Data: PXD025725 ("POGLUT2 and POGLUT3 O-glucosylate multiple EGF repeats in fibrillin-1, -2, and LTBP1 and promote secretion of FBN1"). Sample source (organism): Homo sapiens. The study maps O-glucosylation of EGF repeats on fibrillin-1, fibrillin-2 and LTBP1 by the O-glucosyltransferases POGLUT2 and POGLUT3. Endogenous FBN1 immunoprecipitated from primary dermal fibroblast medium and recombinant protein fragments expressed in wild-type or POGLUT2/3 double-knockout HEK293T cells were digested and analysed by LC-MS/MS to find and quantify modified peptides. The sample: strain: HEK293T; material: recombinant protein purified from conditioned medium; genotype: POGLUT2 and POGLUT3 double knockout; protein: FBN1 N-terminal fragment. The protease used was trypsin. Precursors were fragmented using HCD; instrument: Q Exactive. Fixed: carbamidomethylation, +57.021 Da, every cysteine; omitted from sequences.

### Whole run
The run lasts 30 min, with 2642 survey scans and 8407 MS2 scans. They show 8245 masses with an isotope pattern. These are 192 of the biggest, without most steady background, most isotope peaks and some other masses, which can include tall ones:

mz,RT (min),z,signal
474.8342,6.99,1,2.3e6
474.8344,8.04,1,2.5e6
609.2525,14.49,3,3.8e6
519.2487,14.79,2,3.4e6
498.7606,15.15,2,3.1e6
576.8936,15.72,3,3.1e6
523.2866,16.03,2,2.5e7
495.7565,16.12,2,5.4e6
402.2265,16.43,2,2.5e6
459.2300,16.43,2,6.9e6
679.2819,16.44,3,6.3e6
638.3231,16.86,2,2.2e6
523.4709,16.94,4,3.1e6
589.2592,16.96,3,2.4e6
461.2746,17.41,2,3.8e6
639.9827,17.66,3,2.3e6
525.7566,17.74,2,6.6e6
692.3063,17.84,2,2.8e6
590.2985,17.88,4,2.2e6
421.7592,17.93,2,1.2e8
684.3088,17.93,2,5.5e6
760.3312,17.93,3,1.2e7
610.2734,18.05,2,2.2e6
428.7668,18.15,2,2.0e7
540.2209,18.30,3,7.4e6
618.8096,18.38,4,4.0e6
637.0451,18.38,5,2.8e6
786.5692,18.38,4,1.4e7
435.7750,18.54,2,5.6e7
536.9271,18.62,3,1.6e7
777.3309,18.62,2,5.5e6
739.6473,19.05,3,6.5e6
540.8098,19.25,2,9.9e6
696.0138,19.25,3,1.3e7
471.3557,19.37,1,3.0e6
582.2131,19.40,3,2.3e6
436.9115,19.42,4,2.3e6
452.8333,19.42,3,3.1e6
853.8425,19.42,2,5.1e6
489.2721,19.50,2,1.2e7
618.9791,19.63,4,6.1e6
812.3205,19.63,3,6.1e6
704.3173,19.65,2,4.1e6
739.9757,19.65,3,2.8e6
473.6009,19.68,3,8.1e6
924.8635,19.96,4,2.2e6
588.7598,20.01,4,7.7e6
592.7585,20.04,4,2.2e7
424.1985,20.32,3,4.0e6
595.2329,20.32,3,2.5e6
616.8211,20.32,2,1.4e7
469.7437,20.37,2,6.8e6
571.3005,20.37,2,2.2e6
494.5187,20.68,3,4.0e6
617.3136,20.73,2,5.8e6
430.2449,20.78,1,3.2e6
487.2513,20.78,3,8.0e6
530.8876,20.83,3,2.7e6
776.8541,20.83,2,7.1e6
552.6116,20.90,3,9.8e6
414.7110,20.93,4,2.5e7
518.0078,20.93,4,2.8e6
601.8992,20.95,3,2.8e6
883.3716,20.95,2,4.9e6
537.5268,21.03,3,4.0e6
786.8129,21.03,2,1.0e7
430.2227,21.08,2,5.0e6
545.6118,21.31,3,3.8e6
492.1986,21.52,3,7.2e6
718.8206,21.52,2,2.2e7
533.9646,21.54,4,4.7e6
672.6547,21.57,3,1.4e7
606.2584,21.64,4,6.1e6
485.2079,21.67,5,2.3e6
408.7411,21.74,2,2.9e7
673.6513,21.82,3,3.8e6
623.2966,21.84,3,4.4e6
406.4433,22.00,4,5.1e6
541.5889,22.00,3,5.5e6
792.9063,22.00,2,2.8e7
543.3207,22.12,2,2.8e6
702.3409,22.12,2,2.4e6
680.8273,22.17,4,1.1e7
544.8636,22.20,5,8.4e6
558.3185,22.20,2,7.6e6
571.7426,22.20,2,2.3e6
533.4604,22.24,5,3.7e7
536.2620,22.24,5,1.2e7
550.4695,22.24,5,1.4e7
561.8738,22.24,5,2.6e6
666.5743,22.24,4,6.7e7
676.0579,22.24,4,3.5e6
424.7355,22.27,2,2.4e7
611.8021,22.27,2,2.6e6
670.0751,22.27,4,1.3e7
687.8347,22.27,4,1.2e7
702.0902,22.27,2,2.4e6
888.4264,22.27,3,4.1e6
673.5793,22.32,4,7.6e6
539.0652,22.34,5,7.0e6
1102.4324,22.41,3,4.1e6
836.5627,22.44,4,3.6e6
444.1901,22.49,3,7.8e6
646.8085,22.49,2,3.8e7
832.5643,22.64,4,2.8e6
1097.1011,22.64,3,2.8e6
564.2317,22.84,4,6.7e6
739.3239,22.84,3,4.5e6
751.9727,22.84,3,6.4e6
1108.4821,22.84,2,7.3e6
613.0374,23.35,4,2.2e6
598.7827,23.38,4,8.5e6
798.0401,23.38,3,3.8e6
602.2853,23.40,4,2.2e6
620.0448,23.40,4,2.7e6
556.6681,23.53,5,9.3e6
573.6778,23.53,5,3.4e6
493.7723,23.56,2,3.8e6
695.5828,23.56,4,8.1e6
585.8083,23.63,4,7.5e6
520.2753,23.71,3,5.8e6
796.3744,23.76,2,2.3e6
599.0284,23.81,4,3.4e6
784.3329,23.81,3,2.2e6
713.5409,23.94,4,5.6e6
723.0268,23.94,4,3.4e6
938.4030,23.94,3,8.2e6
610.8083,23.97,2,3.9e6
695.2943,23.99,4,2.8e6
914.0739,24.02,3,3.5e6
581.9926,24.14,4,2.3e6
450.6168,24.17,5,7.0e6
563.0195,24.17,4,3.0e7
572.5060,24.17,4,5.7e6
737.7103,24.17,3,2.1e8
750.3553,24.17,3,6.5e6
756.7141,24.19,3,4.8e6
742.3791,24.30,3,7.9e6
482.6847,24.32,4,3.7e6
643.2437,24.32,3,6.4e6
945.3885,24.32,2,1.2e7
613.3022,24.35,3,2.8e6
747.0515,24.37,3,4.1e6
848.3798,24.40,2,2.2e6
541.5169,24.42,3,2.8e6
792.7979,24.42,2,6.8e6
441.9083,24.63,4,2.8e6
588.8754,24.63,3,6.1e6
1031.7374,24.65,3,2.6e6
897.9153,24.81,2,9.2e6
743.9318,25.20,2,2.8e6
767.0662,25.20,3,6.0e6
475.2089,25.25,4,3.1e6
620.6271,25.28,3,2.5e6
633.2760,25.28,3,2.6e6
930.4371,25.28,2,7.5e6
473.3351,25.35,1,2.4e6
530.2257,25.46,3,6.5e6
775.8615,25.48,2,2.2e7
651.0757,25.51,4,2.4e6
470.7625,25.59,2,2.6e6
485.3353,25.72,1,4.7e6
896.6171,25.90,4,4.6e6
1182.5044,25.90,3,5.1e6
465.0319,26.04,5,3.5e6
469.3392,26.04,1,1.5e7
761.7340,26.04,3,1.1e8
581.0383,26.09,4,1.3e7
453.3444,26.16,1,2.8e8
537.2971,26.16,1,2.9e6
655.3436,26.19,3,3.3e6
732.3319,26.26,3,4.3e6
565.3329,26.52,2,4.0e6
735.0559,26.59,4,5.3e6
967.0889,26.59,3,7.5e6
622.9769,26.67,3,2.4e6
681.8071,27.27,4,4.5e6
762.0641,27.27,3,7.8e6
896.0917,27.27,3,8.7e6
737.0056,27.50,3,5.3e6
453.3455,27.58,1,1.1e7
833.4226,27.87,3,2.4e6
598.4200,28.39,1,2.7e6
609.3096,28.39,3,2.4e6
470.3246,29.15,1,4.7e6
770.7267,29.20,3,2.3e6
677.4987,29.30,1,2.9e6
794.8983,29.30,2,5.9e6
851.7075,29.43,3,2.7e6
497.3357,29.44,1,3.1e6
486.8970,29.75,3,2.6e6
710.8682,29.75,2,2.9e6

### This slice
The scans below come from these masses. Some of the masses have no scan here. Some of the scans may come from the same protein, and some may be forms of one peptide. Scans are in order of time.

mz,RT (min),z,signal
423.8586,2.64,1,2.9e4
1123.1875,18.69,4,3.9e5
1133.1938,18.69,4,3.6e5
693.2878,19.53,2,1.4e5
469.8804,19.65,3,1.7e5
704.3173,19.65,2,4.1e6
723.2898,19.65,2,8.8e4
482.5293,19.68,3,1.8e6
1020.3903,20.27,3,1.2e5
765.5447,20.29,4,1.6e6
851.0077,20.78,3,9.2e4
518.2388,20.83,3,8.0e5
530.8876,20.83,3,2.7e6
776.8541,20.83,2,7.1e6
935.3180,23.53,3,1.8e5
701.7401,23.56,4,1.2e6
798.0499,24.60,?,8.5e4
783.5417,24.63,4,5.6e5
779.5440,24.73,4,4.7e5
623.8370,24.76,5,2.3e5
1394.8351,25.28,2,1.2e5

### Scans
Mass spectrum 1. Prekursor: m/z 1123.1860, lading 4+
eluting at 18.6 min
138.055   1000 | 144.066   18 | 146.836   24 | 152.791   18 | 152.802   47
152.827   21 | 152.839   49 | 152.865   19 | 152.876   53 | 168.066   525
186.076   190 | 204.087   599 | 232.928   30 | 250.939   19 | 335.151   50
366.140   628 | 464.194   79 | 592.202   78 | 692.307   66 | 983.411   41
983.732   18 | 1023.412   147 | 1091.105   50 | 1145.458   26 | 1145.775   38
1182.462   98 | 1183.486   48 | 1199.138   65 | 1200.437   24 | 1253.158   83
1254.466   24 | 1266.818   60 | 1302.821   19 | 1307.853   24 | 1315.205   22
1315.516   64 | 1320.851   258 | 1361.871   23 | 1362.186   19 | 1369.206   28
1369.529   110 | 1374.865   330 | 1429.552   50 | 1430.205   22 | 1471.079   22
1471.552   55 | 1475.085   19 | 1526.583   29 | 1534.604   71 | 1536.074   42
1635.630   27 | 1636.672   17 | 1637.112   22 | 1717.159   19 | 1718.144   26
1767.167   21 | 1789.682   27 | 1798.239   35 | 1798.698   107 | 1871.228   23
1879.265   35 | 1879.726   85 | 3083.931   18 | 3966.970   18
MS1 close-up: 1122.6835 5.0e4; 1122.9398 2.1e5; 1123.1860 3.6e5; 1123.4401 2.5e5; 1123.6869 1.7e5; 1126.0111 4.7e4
Ions assigned: [(335.15, "y2 +CR"), (464.19, "y3 +E"), (692.31, "y5 +ID"), (1798.70, "y14"), (592.20, "b4"), (1182.46, "b10"), (983.41, "y16-17^2+"), (138.06, "ox HexNAc fragment"), (144.07, "ox HexNAc fragment"), (168.07, "ox HexNAc-2H2O"), (186.08, "ox HexNAc-H2O"), (204.09, "ox HexNAc"), (366.14, "ox HexHexNAc"), (1023.41, "Y1^3+"), (1091.11, "Y2^3+"), (1199.14, "Y4^3+"), (1253.16, "Y5^3+"), (1534.60, "Y1^2+")]
First choice: CRCDSGFALDSEERN[+1622.5816]CTDIDECR with an M+2 precursor [fairly high]
Source protein: Fibrillin-1 (FBN1, P35555)

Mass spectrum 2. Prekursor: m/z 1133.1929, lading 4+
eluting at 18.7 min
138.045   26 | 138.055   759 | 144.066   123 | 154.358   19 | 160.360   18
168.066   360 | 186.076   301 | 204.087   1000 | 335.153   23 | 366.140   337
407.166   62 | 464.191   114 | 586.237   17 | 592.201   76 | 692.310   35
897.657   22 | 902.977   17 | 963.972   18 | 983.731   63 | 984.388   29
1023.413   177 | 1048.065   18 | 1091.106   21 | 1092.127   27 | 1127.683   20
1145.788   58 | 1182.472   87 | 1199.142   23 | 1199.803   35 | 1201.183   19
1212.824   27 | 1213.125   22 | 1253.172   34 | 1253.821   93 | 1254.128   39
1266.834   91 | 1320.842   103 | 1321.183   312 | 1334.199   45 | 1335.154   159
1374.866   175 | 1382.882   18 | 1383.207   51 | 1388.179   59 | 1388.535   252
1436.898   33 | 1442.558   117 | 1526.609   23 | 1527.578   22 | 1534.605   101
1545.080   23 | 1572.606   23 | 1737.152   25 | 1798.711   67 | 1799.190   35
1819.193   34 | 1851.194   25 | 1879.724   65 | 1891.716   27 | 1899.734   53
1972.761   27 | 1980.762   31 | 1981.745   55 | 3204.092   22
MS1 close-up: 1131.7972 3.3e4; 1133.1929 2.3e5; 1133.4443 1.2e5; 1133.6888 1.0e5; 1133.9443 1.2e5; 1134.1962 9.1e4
Ions assigned: [(335.15, "y2 +CR"), (464.19, "y3 +E"), (692.31, "y5 +ID"), (1798.71, "y14"), (592.20, "b4"), (1182.47, "b10"), (1527.58, "b13 +SEE"), (138.06, "ox HexNAc fragment"), (144.07, "ox HexNAc fragment"), (168.07, "ox HexNAc-2H2O"), (186.08, "ox HexNAc-H2O"), (204.09, "ox HexNAc"), (366.14, "ox HexHexNAc"), (1023.41, "Y1^3+"), (1091.11, "Y2^3+"), (1199.14, "Y4^3+"), (1253.17, "Y5^3+"), (1534.61, "Y1^2+")]
First choice: CRCDSGFALDSEERN[+1663.6082]CTDIDECR with an M+1 precursor [fairly high]
Source protein: Fibrillin-1 (FBN1, P35555)

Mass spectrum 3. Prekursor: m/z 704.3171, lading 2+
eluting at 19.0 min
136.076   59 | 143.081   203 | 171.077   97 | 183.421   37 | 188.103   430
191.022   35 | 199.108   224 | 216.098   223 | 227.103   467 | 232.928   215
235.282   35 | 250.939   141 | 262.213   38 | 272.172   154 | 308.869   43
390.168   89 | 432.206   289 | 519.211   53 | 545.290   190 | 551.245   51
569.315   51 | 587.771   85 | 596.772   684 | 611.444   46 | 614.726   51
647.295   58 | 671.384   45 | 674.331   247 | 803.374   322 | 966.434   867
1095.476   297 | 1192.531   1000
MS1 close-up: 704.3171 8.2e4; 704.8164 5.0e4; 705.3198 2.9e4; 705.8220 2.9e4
Ions assigned: [(272.17, "y2 +PR"), (432.21, "y3 +C"), (545.29, "y4 +L"), (674.33, "y5 +E"), (803.37, "y6 +E"), (966.43, "y7 +Y"), (1095.48, "y8 +E"), (1192.53, "y9 +P"), (596.77, "y9^2+"), (647.30, "y10^2+ +T"), (216.10, "b2 +NT"), (587.77, "y9-18^2+"), (188.10, "a2"), (199.11, "TP internal"), (227.10, "PE internal"), (390.17, "PEY internal"), (519.21, "PEYE internal"), (136.08, "imm Y")]
First choice: NTPEYEELCPR [high]
Source protein: Fibrillin-1 (FBN1, P35555)

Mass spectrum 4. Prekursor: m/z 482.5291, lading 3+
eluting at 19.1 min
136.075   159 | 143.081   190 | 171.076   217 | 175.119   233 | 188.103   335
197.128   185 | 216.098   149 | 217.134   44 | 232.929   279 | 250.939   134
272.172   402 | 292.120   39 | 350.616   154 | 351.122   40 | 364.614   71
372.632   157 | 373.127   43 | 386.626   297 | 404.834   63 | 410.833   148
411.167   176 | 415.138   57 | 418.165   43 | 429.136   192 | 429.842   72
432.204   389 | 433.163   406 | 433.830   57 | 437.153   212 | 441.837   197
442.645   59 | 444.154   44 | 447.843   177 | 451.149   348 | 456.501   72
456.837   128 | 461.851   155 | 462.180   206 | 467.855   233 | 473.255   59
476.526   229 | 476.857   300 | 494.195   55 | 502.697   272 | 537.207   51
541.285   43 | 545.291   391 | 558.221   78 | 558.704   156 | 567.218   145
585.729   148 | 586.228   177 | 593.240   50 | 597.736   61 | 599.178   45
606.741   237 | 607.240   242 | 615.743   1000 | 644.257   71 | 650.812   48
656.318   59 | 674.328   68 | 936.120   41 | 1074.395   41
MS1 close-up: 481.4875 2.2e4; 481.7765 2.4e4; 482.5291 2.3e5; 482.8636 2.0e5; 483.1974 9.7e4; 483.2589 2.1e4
Against scan 3, the neutral mass is about 37.95 Da heavier. Recurring here: that scan's b2, y2, y3, y4 and y5. Moved by the same mass, divided by the ion's charge: scan 3's y9^2+ to 615.74.
Ions assigned: [(175.12, "y1 +R"), (272.17, "y2 +P"), (432.20, "y3 +C"), (545.29, "y4 +L"), (674.33, "y5 +E"), (502.70, "y7^2+ +YE[+37.9469]"), (567.22, "y8^2+ +E"), (615.74, "y9^2+ +P"), (410.83, "y9^3+"), (216.10, "b2 +NT"), (656.32, "y5-18"), (558.70, "y8-17^2+"), (606.74, "y9-18^2+"), (188.10, "a2"), (476.53, "p-18^3+"), (476.86, "p-17^3+"), (136.08, "imm Y"), (411.17, "y9^3+ M+1"), (607.24, "y9-18^2+ M+1")]
First choice: NTPEYEELCPR, carrying a calcium ion in place of two protons (+37.947 Da) at an undetermined site [fairly high]
Source protein: Fibrillin-1 (FBN1, P35555)

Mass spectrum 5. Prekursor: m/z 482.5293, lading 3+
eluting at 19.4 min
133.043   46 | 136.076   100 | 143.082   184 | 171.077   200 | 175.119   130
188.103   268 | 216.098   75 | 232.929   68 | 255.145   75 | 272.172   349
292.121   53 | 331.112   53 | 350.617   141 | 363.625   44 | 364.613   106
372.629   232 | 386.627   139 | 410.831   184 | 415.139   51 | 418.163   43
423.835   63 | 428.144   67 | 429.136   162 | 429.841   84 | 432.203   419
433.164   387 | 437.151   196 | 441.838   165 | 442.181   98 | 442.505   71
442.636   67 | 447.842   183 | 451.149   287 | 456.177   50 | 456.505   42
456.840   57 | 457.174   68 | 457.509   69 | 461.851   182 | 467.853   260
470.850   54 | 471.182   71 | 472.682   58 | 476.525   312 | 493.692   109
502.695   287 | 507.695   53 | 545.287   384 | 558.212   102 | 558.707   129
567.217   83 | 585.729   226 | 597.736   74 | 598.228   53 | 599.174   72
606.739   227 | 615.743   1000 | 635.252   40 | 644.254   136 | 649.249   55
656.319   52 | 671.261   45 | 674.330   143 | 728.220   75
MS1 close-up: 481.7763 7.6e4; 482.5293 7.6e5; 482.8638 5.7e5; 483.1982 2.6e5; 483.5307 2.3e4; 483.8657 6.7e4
The same precursor as scan 4 and at about the same time. The peaks in common include that scan's y2, y3, y4, y5, y7^2+, y8^2+, y9^2+ and y9^3+.
Ions assigned: [(175.12, "y1 +R"), (272.17, "y2 +P"), (432.20, "y3 +C"), (545.29, "y4 +L"), (674.33, "y5 +E"), (502.70, "y7^2+ +YE[+37.9469]"), (567.22, "y8^2+ +E"), (615.74, "y9^2+ +P"), (410.83, "y9^3+"), (216.10, "b2 +NT"), (255.15, "y2-17"), (656.32, "y5-18"), (493.69, "y7-18^2+"), (558.21, "y8-18^2+"), (558.71, "y8-17^2+"), (606.74, "y9-18^2+"), (188.10, "a2"), (476.53, "p-18^3+"), (133.04, "imm C(cam)"), (136.08, "imm Y")]
First choice: NTPEYEELCPR and a calcium ion in place of two protons (+37.947 Da), position not fixed by the fragments [fairly high]
Source protein: Fibrillin-1 (FBN1, P35555)

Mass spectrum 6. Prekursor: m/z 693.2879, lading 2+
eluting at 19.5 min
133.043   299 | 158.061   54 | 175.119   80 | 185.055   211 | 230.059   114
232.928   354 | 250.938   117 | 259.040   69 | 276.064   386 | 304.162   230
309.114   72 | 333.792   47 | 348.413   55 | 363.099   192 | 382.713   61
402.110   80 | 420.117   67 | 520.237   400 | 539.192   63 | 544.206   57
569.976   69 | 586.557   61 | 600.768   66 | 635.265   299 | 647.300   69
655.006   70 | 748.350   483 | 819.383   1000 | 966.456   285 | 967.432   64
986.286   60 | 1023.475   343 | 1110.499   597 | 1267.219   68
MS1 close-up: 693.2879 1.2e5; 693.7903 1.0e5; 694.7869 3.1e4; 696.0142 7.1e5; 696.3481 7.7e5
Ions assigned: [(175.12, "y1 +R"), (304.16, "y2 +E"), (520.24, "y4 +SE"), (635.27, "y5 +D"), (748.35, "y6 +L"), (819.38, "y7 +A"), (966.46, "y8 +F"), (1023.48, "y9 +G"), (1110.50, "y10 +S"), (276.06, "b2 +CD"), (363.10, "b3 +S"), (420.12, "b4 +G"), (402.11, "b4-18"), (133.04, "a1")]
First choice: CDSGFALDSEER [high]
Source protein: Fibrillin-1 (FBN1, P35555)

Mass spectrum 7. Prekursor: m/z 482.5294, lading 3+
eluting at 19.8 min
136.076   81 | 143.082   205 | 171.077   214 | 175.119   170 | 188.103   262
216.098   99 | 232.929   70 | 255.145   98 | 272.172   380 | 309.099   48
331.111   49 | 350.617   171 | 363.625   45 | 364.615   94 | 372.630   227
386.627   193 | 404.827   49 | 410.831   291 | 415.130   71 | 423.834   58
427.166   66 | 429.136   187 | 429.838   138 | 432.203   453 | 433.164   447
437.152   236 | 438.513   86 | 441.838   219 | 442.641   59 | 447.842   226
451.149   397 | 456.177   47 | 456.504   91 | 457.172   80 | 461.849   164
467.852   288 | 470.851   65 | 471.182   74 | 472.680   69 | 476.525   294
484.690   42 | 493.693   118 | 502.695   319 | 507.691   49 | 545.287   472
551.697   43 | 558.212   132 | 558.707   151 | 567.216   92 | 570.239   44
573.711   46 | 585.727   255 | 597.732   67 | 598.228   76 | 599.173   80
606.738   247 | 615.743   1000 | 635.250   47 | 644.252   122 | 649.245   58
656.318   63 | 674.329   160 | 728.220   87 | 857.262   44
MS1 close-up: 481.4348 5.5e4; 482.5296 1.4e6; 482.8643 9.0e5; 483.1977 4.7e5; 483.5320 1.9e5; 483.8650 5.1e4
The same precursor as scan 5 and at about the same time. A modification may sit on another residue here, which would move the fragments between the two sites. Recurring here: scan 5's y1, y2, y3, y4, y5, y8^2+, y9^2+ and y9^3+.
Ions assigned: [(175.12, "y1 +R"), (272.17, "y2 +P"), (432.20, "y3 +C"), (545.29, "y4 +L"), (674.33, "y5 +E"), (567.22, "y8^2+ +E[+37.9469]YE"), (615.74, "y9^2+ +P"), (410.83, "y9^3+"), (216.10, "b2 +NT"), (255.15, "y2-17"), (656.32, "y5-18"), (558.21, "y8-18^2+"), (558.71, "y8-17^2+"), (606.74, "y9-18^2+"), (188.10, "a2"), (476.53, "p-18^3+"), (136.08, "imm Y")]
First choice: NTPEYEELCPR + a calcium ion in place of two protons (+37.947 Da) (site open) [fairly high]
Source protein: Fibrillin-1 (FBN1, P35555)

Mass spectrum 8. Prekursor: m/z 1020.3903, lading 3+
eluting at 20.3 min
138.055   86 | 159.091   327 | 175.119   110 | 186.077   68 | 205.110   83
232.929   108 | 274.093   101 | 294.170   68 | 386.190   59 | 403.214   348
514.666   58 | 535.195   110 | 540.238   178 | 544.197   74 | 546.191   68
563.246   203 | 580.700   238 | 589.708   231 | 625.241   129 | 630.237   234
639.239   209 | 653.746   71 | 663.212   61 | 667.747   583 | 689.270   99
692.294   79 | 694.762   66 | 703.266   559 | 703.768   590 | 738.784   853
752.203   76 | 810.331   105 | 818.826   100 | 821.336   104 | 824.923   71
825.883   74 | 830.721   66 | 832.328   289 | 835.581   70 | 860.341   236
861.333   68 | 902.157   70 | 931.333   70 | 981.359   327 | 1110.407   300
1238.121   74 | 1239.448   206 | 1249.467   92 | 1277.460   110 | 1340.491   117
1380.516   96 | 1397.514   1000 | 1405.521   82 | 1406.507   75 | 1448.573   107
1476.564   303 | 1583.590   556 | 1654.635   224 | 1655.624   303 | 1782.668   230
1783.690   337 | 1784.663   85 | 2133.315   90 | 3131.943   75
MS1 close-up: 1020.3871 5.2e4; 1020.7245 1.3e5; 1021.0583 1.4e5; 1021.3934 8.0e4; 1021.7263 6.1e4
Ions assigned: [(175.12, "y1 +R"), (403.21, "y3 +PM"), (563.25, "y4 +C"), (692.29, "y5 +E"), (821.34, "y6 +E"), (981.36, "y7 +C"), (1110.41, "y8 +E"), (1239.45, "y9 +E"), (1340.49, "y10 +T"), (1397.51, "y11 +G"), (1583.59, "y12 +W"), (1654.64, "y13 +A"), (1782.67, "y15 +GA"), (294.17, "b2 +HR"), (540.24, "b4 +MD"), (931.33, "b7 +ACC"), (546.19, "b8^2+ +C"), (589.71, "b9^2+ +S"), (1277.46, "b10 +V"), (639.24, "b10^2+"), (667.75, "b11^2+ +G"), (1405.52, "b12 +A"), (703.27, "b12^2+"), (1476.56, "b13 +A"), (738.78, "b13^2+"), (860.34, "b15^2+ +WG"), (386.19, "y3-17"), (818.83, "y13-18^2+"), (580.70, "b9-18^2+"), (630.24, "b10-18^2+"), (694.76, "b12-17^2+"), (1249.47, "a10"), (1448.57, "a13"), (159.09, "imm W"), (703.77, "b12^2+ M+1")]
First choice: HRMDACCCSVGAAWGTEECEECPMR [high]
Source protein: Fibrillin-1 (FBN1, P35555)

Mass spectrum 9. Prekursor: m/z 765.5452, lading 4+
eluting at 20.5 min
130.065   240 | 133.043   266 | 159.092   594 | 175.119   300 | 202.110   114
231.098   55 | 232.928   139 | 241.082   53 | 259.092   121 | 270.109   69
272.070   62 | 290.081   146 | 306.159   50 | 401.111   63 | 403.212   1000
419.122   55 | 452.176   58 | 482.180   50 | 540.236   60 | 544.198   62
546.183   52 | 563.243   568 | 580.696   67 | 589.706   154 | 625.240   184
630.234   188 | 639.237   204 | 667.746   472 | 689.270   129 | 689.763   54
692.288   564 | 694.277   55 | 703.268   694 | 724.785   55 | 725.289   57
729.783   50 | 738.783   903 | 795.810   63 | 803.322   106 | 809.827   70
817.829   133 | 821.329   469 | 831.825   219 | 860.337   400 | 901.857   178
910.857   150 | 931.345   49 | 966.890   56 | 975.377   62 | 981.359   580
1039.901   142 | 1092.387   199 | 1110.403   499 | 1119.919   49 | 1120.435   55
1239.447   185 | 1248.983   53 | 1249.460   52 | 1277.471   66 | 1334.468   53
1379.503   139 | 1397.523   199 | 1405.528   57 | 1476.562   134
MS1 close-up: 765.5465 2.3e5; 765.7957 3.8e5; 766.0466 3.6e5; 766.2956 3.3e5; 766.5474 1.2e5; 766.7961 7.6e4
The same neutral mass as scan 8, in a different charge state and at about the same time. The peaks in common include scan 8's y3, y4, y5, y6, y7, y8, y9 and y11.
Ions assigned: [(175.12, "y1 +R"), (306.16, "y2 +M"), (403.21, "y3 +P"), (202.11, "y3^2+"), (563.24, "y4 +C"), (692.29, "y5 +E"), (821.33, "y6 +E"), (981.36, "y7 +C"), (1110.40, "y8 +E"), (1239.45, "y9 +E"), (1397.52, "y11 +GT"), (540.24, "b4"), (931.35, "b7 +ACC"), (546.18, "b8^2+ +C"), (589.71, "b9^2+ +S"), (1277.47, "b10 +V"), (639.24, "b10^2+"), (667.75, "b11^2+ +G"), (1405.53, "b12 +A"), (703.27, "b12^2+"), (1476.56, "b13 +A"), (738.78, "b13^2+"), (831.83, "b14^2+ +W"), (860.34, "b15^2+ +G"), (910.86, "b16^2+ +T"), (975.38, "b17^2+ +E"), (1039.90, "b18^2+ +E"), (1119.92, "b19^2+ +C"), (803.32, "y6-18"), (482.18, "y7-18^2+"), (1092.39, "y8-18"), (1379.50, "y11-18"), (580.70, "b9-18^2+"), (630.23, "b10-18^2+"), (729.78, "b13-18^2+"), (901.86, "b16-18^2+"), (231.10, "TE internal"), (241.08, "EE-18 internal"), (259.09, "EE internal"), (272.07, "EC-18 internal"), (290.08, "EC internal"), (401.11, "EEC-18 internal"), (419.12, "EEC internal"), (133.04, "imm C(cam)"), (159.09, "imm W")]
First choice: HRMDACCCSVGAAWGTEECEECPMR [high]
Source protein: Fibrillin-1 (FBN1, P35555)

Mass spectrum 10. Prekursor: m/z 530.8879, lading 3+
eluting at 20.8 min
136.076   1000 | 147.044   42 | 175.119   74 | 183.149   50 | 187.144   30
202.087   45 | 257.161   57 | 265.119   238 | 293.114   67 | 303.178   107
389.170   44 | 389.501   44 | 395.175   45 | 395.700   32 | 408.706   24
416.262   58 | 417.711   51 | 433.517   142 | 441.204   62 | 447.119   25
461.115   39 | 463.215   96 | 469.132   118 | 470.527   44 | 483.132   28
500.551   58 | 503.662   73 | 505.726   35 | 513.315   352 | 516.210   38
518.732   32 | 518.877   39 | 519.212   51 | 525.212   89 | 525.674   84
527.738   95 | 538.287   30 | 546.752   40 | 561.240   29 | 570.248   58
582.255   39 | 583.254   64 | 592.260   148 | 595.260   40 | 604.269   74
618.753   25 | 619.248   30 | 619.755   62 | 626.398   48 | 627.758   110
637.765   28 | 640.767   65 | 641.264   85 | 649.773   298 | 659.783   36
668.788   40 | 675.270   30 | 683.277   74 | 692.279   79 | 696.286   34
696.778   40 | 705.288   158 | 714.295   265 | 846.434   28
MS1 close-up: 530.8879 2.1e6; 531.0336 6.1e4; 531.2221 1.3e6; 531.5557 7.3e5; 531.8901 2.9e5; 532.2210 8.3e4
Ions assigned: [(175.12, "y1 +R"), (303.18, "y3 +AG"), (416.26, "y4 +I"), (513.32, "y5 +P"), (257.16, "y5^2+"), (626.40, "y6 +L"), (527.74, "y9^2+ +E[+37.9469]CT"), (592.26, "y10^2+ +E"), (395.18, "y10^3+"), (649.77, "y11^2+ +D"), (433.52, "y11^3+"), (714.30, "y12^2+ +E"), (293.11, "b2 +YE"), (518.73, "y9-18^2+"), (583.25, "y10-18^2+"), (640.77, "y11-18^2+"), (641.26, "y11-17^2+"), (705.29, "y12-18^2+"), (265.12, "a2"), (525.21, "p-17^3+"), (136.08, "imm Y")]
First choice: YEDEECTLPIAGR, carrying a calcium ion in place of two protons (+37.947 Da) at an undetermined site [fairly high]
Source protein: Fibrillin-1 (FBN1, P35555)

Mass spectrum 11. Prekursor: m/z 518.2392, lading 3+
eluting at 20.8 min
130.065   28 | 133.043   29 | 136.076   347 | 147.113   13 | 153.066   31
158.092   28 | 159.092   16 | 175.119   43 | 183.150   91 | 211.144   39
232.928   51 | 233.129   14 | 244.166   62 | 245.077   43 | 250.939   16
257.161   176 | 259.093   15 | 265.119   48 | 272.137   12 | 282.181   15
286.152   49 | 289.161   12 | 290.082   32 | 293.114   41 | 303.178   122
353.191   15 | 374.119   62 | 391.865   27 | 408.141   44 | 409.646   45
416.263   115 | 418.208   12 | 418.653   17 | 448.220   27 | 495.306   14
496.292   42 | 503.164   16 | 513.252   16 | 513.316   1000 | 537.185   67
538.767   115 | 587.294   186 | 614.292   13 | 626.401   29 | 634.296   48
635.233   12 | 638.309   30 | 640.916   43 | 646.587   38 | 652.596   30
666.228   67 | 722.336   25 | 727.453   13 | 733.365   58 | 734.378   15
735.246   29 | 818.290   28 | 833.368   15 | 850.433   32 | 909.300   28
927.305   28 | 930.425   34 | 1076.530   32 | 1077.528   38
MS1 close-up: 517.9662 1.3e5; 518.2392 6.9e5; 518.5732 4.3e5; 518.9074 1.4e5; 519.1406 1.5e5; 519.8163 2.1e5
Relative to scan 10, the neutral mass is about 37.95 Da lighter. Recurring here: scan 10's b2, y1, y3, y4, y5, y5^2+ and y6.
Ions assigned: [(175.12, "y1 +R"), (303.18, "y3 +AG"), (416.26, "y4 +I"), (513.32, "y5 +P"), (257.16, "y5^2+"), (626.40, "y6 +L"), (727.45, "y7 +T"), (293.11, "b2 +YE"), (408.14, "b3 +D"), (537.19, "b4 +E"), (666.23, "b5 +E"), (927.31, "b7 +CT"), (158.09, "y1-17"), (286.15, "y3-17"), (496.29, "y5-17"), (909.30, "b7-18"), (265.12, "a2"), (183.15, "LP-28 internal"), (211.14, "LP internal"), (245.08, "ED internal"), (259.09, "EE internal"), (282.18, "PIA internal"), (290.08, "EC internal"), (374.12, "EDE internal"), (503.16, "EDEE internal"), (133.04, "imm C(cam)"), (136.08, "imm Y")]
First choice: YEDEECTLPIAGR [high]
Source protein: Fibrillin-1 (FBN1, P35555)

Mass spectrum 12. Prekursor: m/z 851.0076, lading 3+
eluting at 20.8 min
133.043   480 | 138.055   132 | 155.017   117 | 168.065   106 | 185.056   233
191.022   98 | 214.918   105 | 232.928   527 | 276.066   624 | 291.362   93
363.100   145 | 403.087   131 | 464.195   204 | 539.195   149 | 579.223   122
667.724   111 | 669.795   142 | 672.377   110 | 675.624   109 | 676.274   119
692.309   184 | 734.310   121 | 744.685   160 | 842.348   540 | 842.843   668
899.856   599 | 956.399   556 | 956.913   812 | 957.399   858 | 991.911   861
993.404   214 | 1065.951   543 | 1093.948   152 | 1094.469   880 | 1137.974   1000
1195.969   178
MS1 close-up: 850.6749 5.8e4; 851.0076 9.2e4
Ions assigned: [(464.20, "y3 +ECR"), (579.22, "y4 +D"), (692.31, "y5 +I"), (669.80, "y10^2+"), (734.31, "y11^2+ +E"), (842.35, "y13^2+ +SE"), (899.86, "y14^2+ +D"), (956.40, "y15^2+ +L"), (991.91, "y16^2+ +A"), (1093.95, "y18^2+ +GF"), (276.07, "b2 +CD"), (363.10, "b3 +S"), (133.04, "a1"), (842.84, "y13^2+ M+1")]
First choice: CDSGFALDSEERNCTDIDECR with an M+2 precursor [high]
Source protein: Fibrillin-1 (FBN1, P35555)

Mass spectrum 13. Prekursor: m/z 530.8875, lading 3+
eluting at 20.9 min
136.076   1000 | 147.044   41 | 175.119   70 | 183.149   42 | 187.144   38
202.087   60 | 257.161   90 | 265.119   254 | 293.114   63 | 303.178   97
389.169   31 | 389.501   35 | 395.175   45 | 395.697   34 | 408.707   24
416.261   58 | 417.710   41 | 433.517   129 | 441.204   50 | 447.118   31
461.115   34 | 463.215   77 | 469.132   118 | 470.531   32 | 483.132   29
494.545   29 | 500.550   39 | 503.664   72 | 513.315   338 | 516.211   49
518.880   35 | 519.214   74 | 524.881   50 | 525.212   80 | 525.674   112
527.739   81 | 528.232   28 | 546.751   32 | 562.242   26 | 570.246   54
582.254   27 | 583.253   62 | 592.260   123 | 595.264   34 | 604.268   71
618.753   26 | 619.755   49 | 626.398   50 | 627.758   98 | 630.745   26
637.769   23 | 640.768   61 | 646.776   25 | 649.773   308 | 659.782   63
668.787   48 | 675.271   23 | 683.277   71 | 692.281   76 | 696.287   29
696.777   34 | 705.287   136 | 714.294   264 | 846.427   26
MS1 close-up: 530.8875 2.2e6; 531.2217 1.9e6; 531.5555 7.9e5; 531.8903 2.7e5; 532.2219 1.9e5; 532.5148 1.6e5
The same precursor as scan 10 and at about the same time. Recurring here: scan 10's y5^2+, y6, y9^2+, y10^2+, y10^3+, y11^2+, y11^3+ and y12^2+.
Ions assigned: [(175.12, "y1 +R"), (303.18, "y3 +AG"), (416.26, "y4 +I"), (513.32, "y5 +P"), (257.16, "y5^2+"), (626.40, "y6 +L"), (527.74, "y9^2+ +E[+37.9469]CT"), (592.26, "y10^2+ +E"), (395.18, "y10^3+"), (649.77, "y11^2+ +D"), (433.52, "y11^3+"), (714.29, "y12^2+ +E"), (293.11, "b2 +YE"), (583.25, "y10-18^2+"), (640.77, "y11-18^2+"), (705.29, "y12-18^2+"), (265.12, "a2"), (524.88, "p-18^3+"), (525.21, "p-17^3+"), (136.08, "imm Y")]
First choice: YEDEECTLPIAGR plus a calcium ion in place of two protons (+37.947 Da), site not determined [fairly high]
Source protein: Fibrillin-1 (FBN1, P35555)

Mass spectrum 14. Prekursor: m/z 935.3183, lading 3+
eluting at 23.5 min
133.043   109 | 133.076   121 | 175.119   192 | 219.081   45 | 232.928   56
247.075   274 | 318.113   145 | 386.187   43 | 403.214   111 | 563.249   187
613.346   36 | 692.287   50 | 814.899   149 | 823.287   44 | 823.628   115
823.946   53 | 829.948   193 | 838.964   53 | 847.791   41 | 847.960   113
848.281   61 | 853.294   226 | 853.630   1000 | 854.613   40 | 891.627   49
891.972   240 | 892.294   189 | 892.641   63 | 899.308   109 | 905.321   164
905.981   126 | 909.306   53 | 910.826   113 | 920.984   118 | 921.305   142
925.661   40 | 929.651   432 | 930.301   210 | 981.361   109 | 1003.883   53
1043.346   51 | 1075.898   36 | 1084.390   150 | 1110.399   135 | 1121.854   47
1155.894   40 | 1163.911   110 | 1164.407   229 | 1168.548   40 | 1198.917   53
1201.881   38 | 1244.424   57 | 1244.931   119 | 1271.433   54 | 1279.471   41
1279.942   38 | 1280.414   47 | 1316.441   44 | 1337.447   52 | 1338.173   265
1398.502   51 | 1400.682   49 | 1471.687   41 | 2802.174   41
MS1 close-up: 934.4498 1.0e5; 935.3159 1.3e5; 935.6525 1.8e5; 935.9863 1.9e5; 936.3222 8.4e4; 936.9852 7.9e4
Against scan 8, this peptide measures about 255.22 Da lighter. Shared peaks include scan 8's y1, y3, y4, y5, y7 and y8.
Ions assigned: [(175.12, "y1 +R"), (403.21, "y3 +PM"), (563.25, "y4 +C"), (692.29, "y5 +E"), (981.36, "y7 +CE"), (1110.40, "y8 +E"), (910.83, "y15^2+"), (1003.88, "y17^2+ +SV"), (1163.91, "y19^2+ +CC"), (853.29, "y21^3+ +AC"), (247.08, "b2 +MD"), (318.11, "b3 +A"), (386.19, "y3-17"), (219.08, "a2"), (929.65, "p-17^3+"), (133.04, "imm C(cam)"), (1164.41, "y19^2+ M+1")]
First choice: MDACCCSVGAAWGTEECEECPMR and a calcium ion in place of two protons (+37.947 Da), position not fixed by the fragments [fairly high]
Source protein: Fibrillin-1 (FBN1, P35555)

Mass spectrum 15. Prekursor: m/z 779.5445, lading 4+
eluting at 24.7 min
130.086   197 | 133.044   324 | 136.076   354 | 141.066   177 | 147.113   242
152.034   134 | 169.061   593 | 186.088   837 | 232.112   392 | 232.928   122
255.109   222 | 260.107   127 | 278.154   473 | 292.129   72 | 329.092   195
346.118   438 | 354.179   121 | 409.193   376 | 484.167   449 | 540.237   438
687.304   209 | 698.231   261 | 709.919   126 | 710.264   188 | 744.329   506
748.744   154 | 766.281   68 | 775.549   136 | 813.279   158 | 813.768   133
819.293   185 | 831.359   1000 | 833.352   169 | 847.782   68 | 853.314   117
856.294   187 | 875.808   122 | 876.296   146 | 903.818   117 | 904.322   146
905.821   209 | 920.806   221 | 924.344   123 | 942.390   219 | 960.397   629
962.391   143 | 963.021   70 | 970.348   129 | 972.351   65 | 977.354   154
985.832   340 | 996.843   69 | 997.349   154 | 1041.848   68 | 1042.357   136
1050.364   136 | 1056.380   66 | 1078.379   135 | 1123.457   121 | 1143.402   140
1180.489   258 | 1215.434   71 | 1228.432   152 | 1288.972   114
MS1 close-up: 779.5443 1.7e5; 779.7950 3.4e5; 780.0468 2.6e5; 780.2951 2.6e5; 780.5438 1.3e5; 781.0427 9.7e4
Ions assigned: [(147.11, "y1 +K"), (278.15, "y2 +M"), (409.19, "y3 +M"), (540.24, "y4 +M"), (687.30, "y5 +F"), (744.33, "y6 +G"), (831.36, "y7 +S"), (960.40, "y8 +E"), (1123.46, "y9 +Y"), (1180.49, "y10 +G"), (1228.43, "y20^2+"), (819.29, "y20^3+"), (977.35, "y24^3+"), (186.09, "b2 +GQ"), (346.12, "b3 +C"), (766.28, "b13^2+"), (903.82, "b15^2+ +CD"), (996.84, "b17^2+ +EG"), (1078.38, "b18^2+ +Y"), (130.09, "y1-17"), (942.39, "y8-18"), (169.06, "b2-17"), (329.09, "b3-17"), (232.11, "CV-28 internal"), (260.11, "CV internal"), (292.13, "SGF internal"), (133.04, "imm C(cam)"), (136.08, "imm Y"), (904.32, "b15^2+ M+1"), (997.35, "b17^2+ M+1")]
First choice: GQCVNTPGDFECKCDEGYESGFMMMK plus a potassium ion in place of a proton (+37.956 Da), site not determined [fairly high]
Source protein: Fibrillin-1 (FBN1, P35555)

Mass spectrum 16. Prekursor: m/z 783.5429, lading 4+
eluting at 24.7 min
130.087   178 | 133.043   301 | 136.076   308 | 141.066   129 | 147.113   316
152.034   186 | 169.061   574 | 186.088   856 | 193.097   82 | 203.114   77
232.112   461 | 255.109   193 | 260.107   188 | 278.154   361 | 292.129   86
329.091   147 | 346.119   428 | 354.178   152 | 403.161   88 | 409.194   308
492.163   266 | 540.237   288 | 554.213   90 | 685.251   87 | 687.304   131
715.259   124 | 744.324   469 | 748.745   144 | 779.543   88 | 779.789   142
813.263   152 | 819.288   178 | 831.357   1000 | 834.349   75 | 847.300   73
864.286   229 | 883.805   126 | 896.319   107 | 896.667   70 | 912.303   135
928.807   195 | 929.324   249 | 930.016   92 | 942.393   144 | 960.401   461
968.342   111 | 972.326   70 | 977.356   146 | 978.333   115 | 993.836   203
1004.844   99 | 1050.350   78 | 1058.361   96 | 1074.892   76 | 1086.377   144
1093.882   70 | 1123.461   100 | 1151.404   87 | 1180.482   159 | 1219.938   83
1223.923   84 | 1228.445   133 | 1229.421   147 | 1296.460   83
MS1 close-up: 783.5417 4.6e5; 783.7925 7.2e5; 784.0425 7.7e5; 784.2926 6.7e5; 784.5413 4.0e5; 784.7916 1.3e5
Ions assigned: [(147.11, "y1 +K"), (278.15, "y2 +M"), (409.19, "y3 +M"), (540.24, "y4 +M"), (687.30, "y5 +F"), (744.32, "y6 +G"), (831.36, "y7 +S"), (960.40, "y8 +E"), (1123.46, "y9 +Y"), (1180.48, "y10 +G"), (1093.88, "y17^2+"), (1151.40, "y18^2+ +D"), (896.32, "y22^3+"), (186.09, "b2 +GQ"), (346.12, "b3 +C"), (1004.84, "b17^2+"), (1086.38, "b18^2+ +Y"), (1296.46, "b22^2+"), (130.09, "y1-17"), (942.39, "y8-18"), (169.06, "b2-17"), (329.09, "b3-17"), (232.11, "CV-28 internal"), (260.11, "CV internal"), (292.13, "SGF internal"), (133.04, "imm C(cam)"), (136.08, "imm Y")]
First choice: GQCVNTP[+15.9949]GDFECKCDEGYESGFMMMK + a potassium ion in place of a proton (+37.956 Da) (site open) [low]
Source protein: Fibrillin-1 (FBN1, P35555), if the peptide is right

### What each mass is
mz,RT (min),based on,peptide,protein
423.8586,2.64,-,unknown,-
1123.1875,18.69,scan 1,CRCDSGFALDSEERN[+1622.5816]CTDIDECR with an M+2 precursor,FBN1
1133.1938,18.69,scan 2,CRCDSGFALDSEERN[+1663.6082]CTDIDECR with an M+1 precursor,FBN1
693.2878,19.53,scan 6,CDSGFALDSEER,FBN1
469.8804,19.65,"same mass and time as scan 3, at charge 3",NTPEYEELCPR,FBN1
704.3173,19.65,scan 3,NTPEYEELCPR,FBN1
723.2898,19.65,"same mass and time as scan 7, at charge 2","NTPEYEELCPR plus a calcium ion in place of two protons (+37.947 Da), site not determined",FBN1
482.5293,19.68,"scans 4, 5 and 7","NTPEYEELCPR, carrying a calcium ion in place of two protons (+37.947 Da) at an undetermined site",FBN1
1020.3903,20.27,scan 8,HRMDACCCSVGAAWGTEECEECPMR,FBN1
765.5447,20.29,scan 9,HRMDACCCSVGAAWGTEECEECPMR,FBN1
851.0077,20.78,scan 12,CDSGFALDSEERNCTDIDECR with an M+2 precursor,FBN1
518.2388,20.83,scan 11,YEDEECTLPIAGR,FBN1
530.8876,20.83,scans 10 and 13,YEDEECTLPIAGR + a calcium ion in place of two protons (+37.947 Da) (site open),FBN1
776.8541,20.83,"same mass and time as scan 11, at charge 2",YEDEECTLPIAGR,FBN1
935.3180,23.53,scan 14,"MDACCCSVGAAWGTEECEECPMR and a calcium ion in place of two protons (+37.947 Da), position not fixed by the fragments",FBN1
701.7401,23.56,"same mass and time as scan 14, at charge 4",MDACCCSVGAAWGTEECEECPMR with a calcium ion in place of two protons (+37.947 Da); the site is not settled,FBN1
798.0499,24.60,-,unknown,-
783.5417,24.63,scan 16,GQCVNTP[+15.9949]GDFECKCDEGYESGFMMMK + a potassium ion in place of a proton (+37.956 Da) (site open) (only a guess),"FBN1, if the peptide is right"
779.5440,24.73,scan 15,GQCVNTPGDFECKCDEGYESGFMMMK with a potassium ion in place of a proton (+37.956 Da) (unlocalised),FBN1
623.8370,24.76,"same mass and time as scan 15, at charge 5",GQCVNTPGDFECKCDEGYESGFMMMK with a potassium ion in place of a proton (+37.956 Da) (unlocalised),FBN1
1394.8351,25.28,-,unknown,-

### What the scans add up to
- Scans 1, 2, 3, 4, 5, 6, 7, 8, 9, 10, 11, 12, 13, 14 and 15: 8 peptides of Fibrillin-1 (FBN1, P35555). These scans cover residues 962-1010, 1053-1075 and 1084-1109 of its 2871 residues. Scan 16 may belong here too.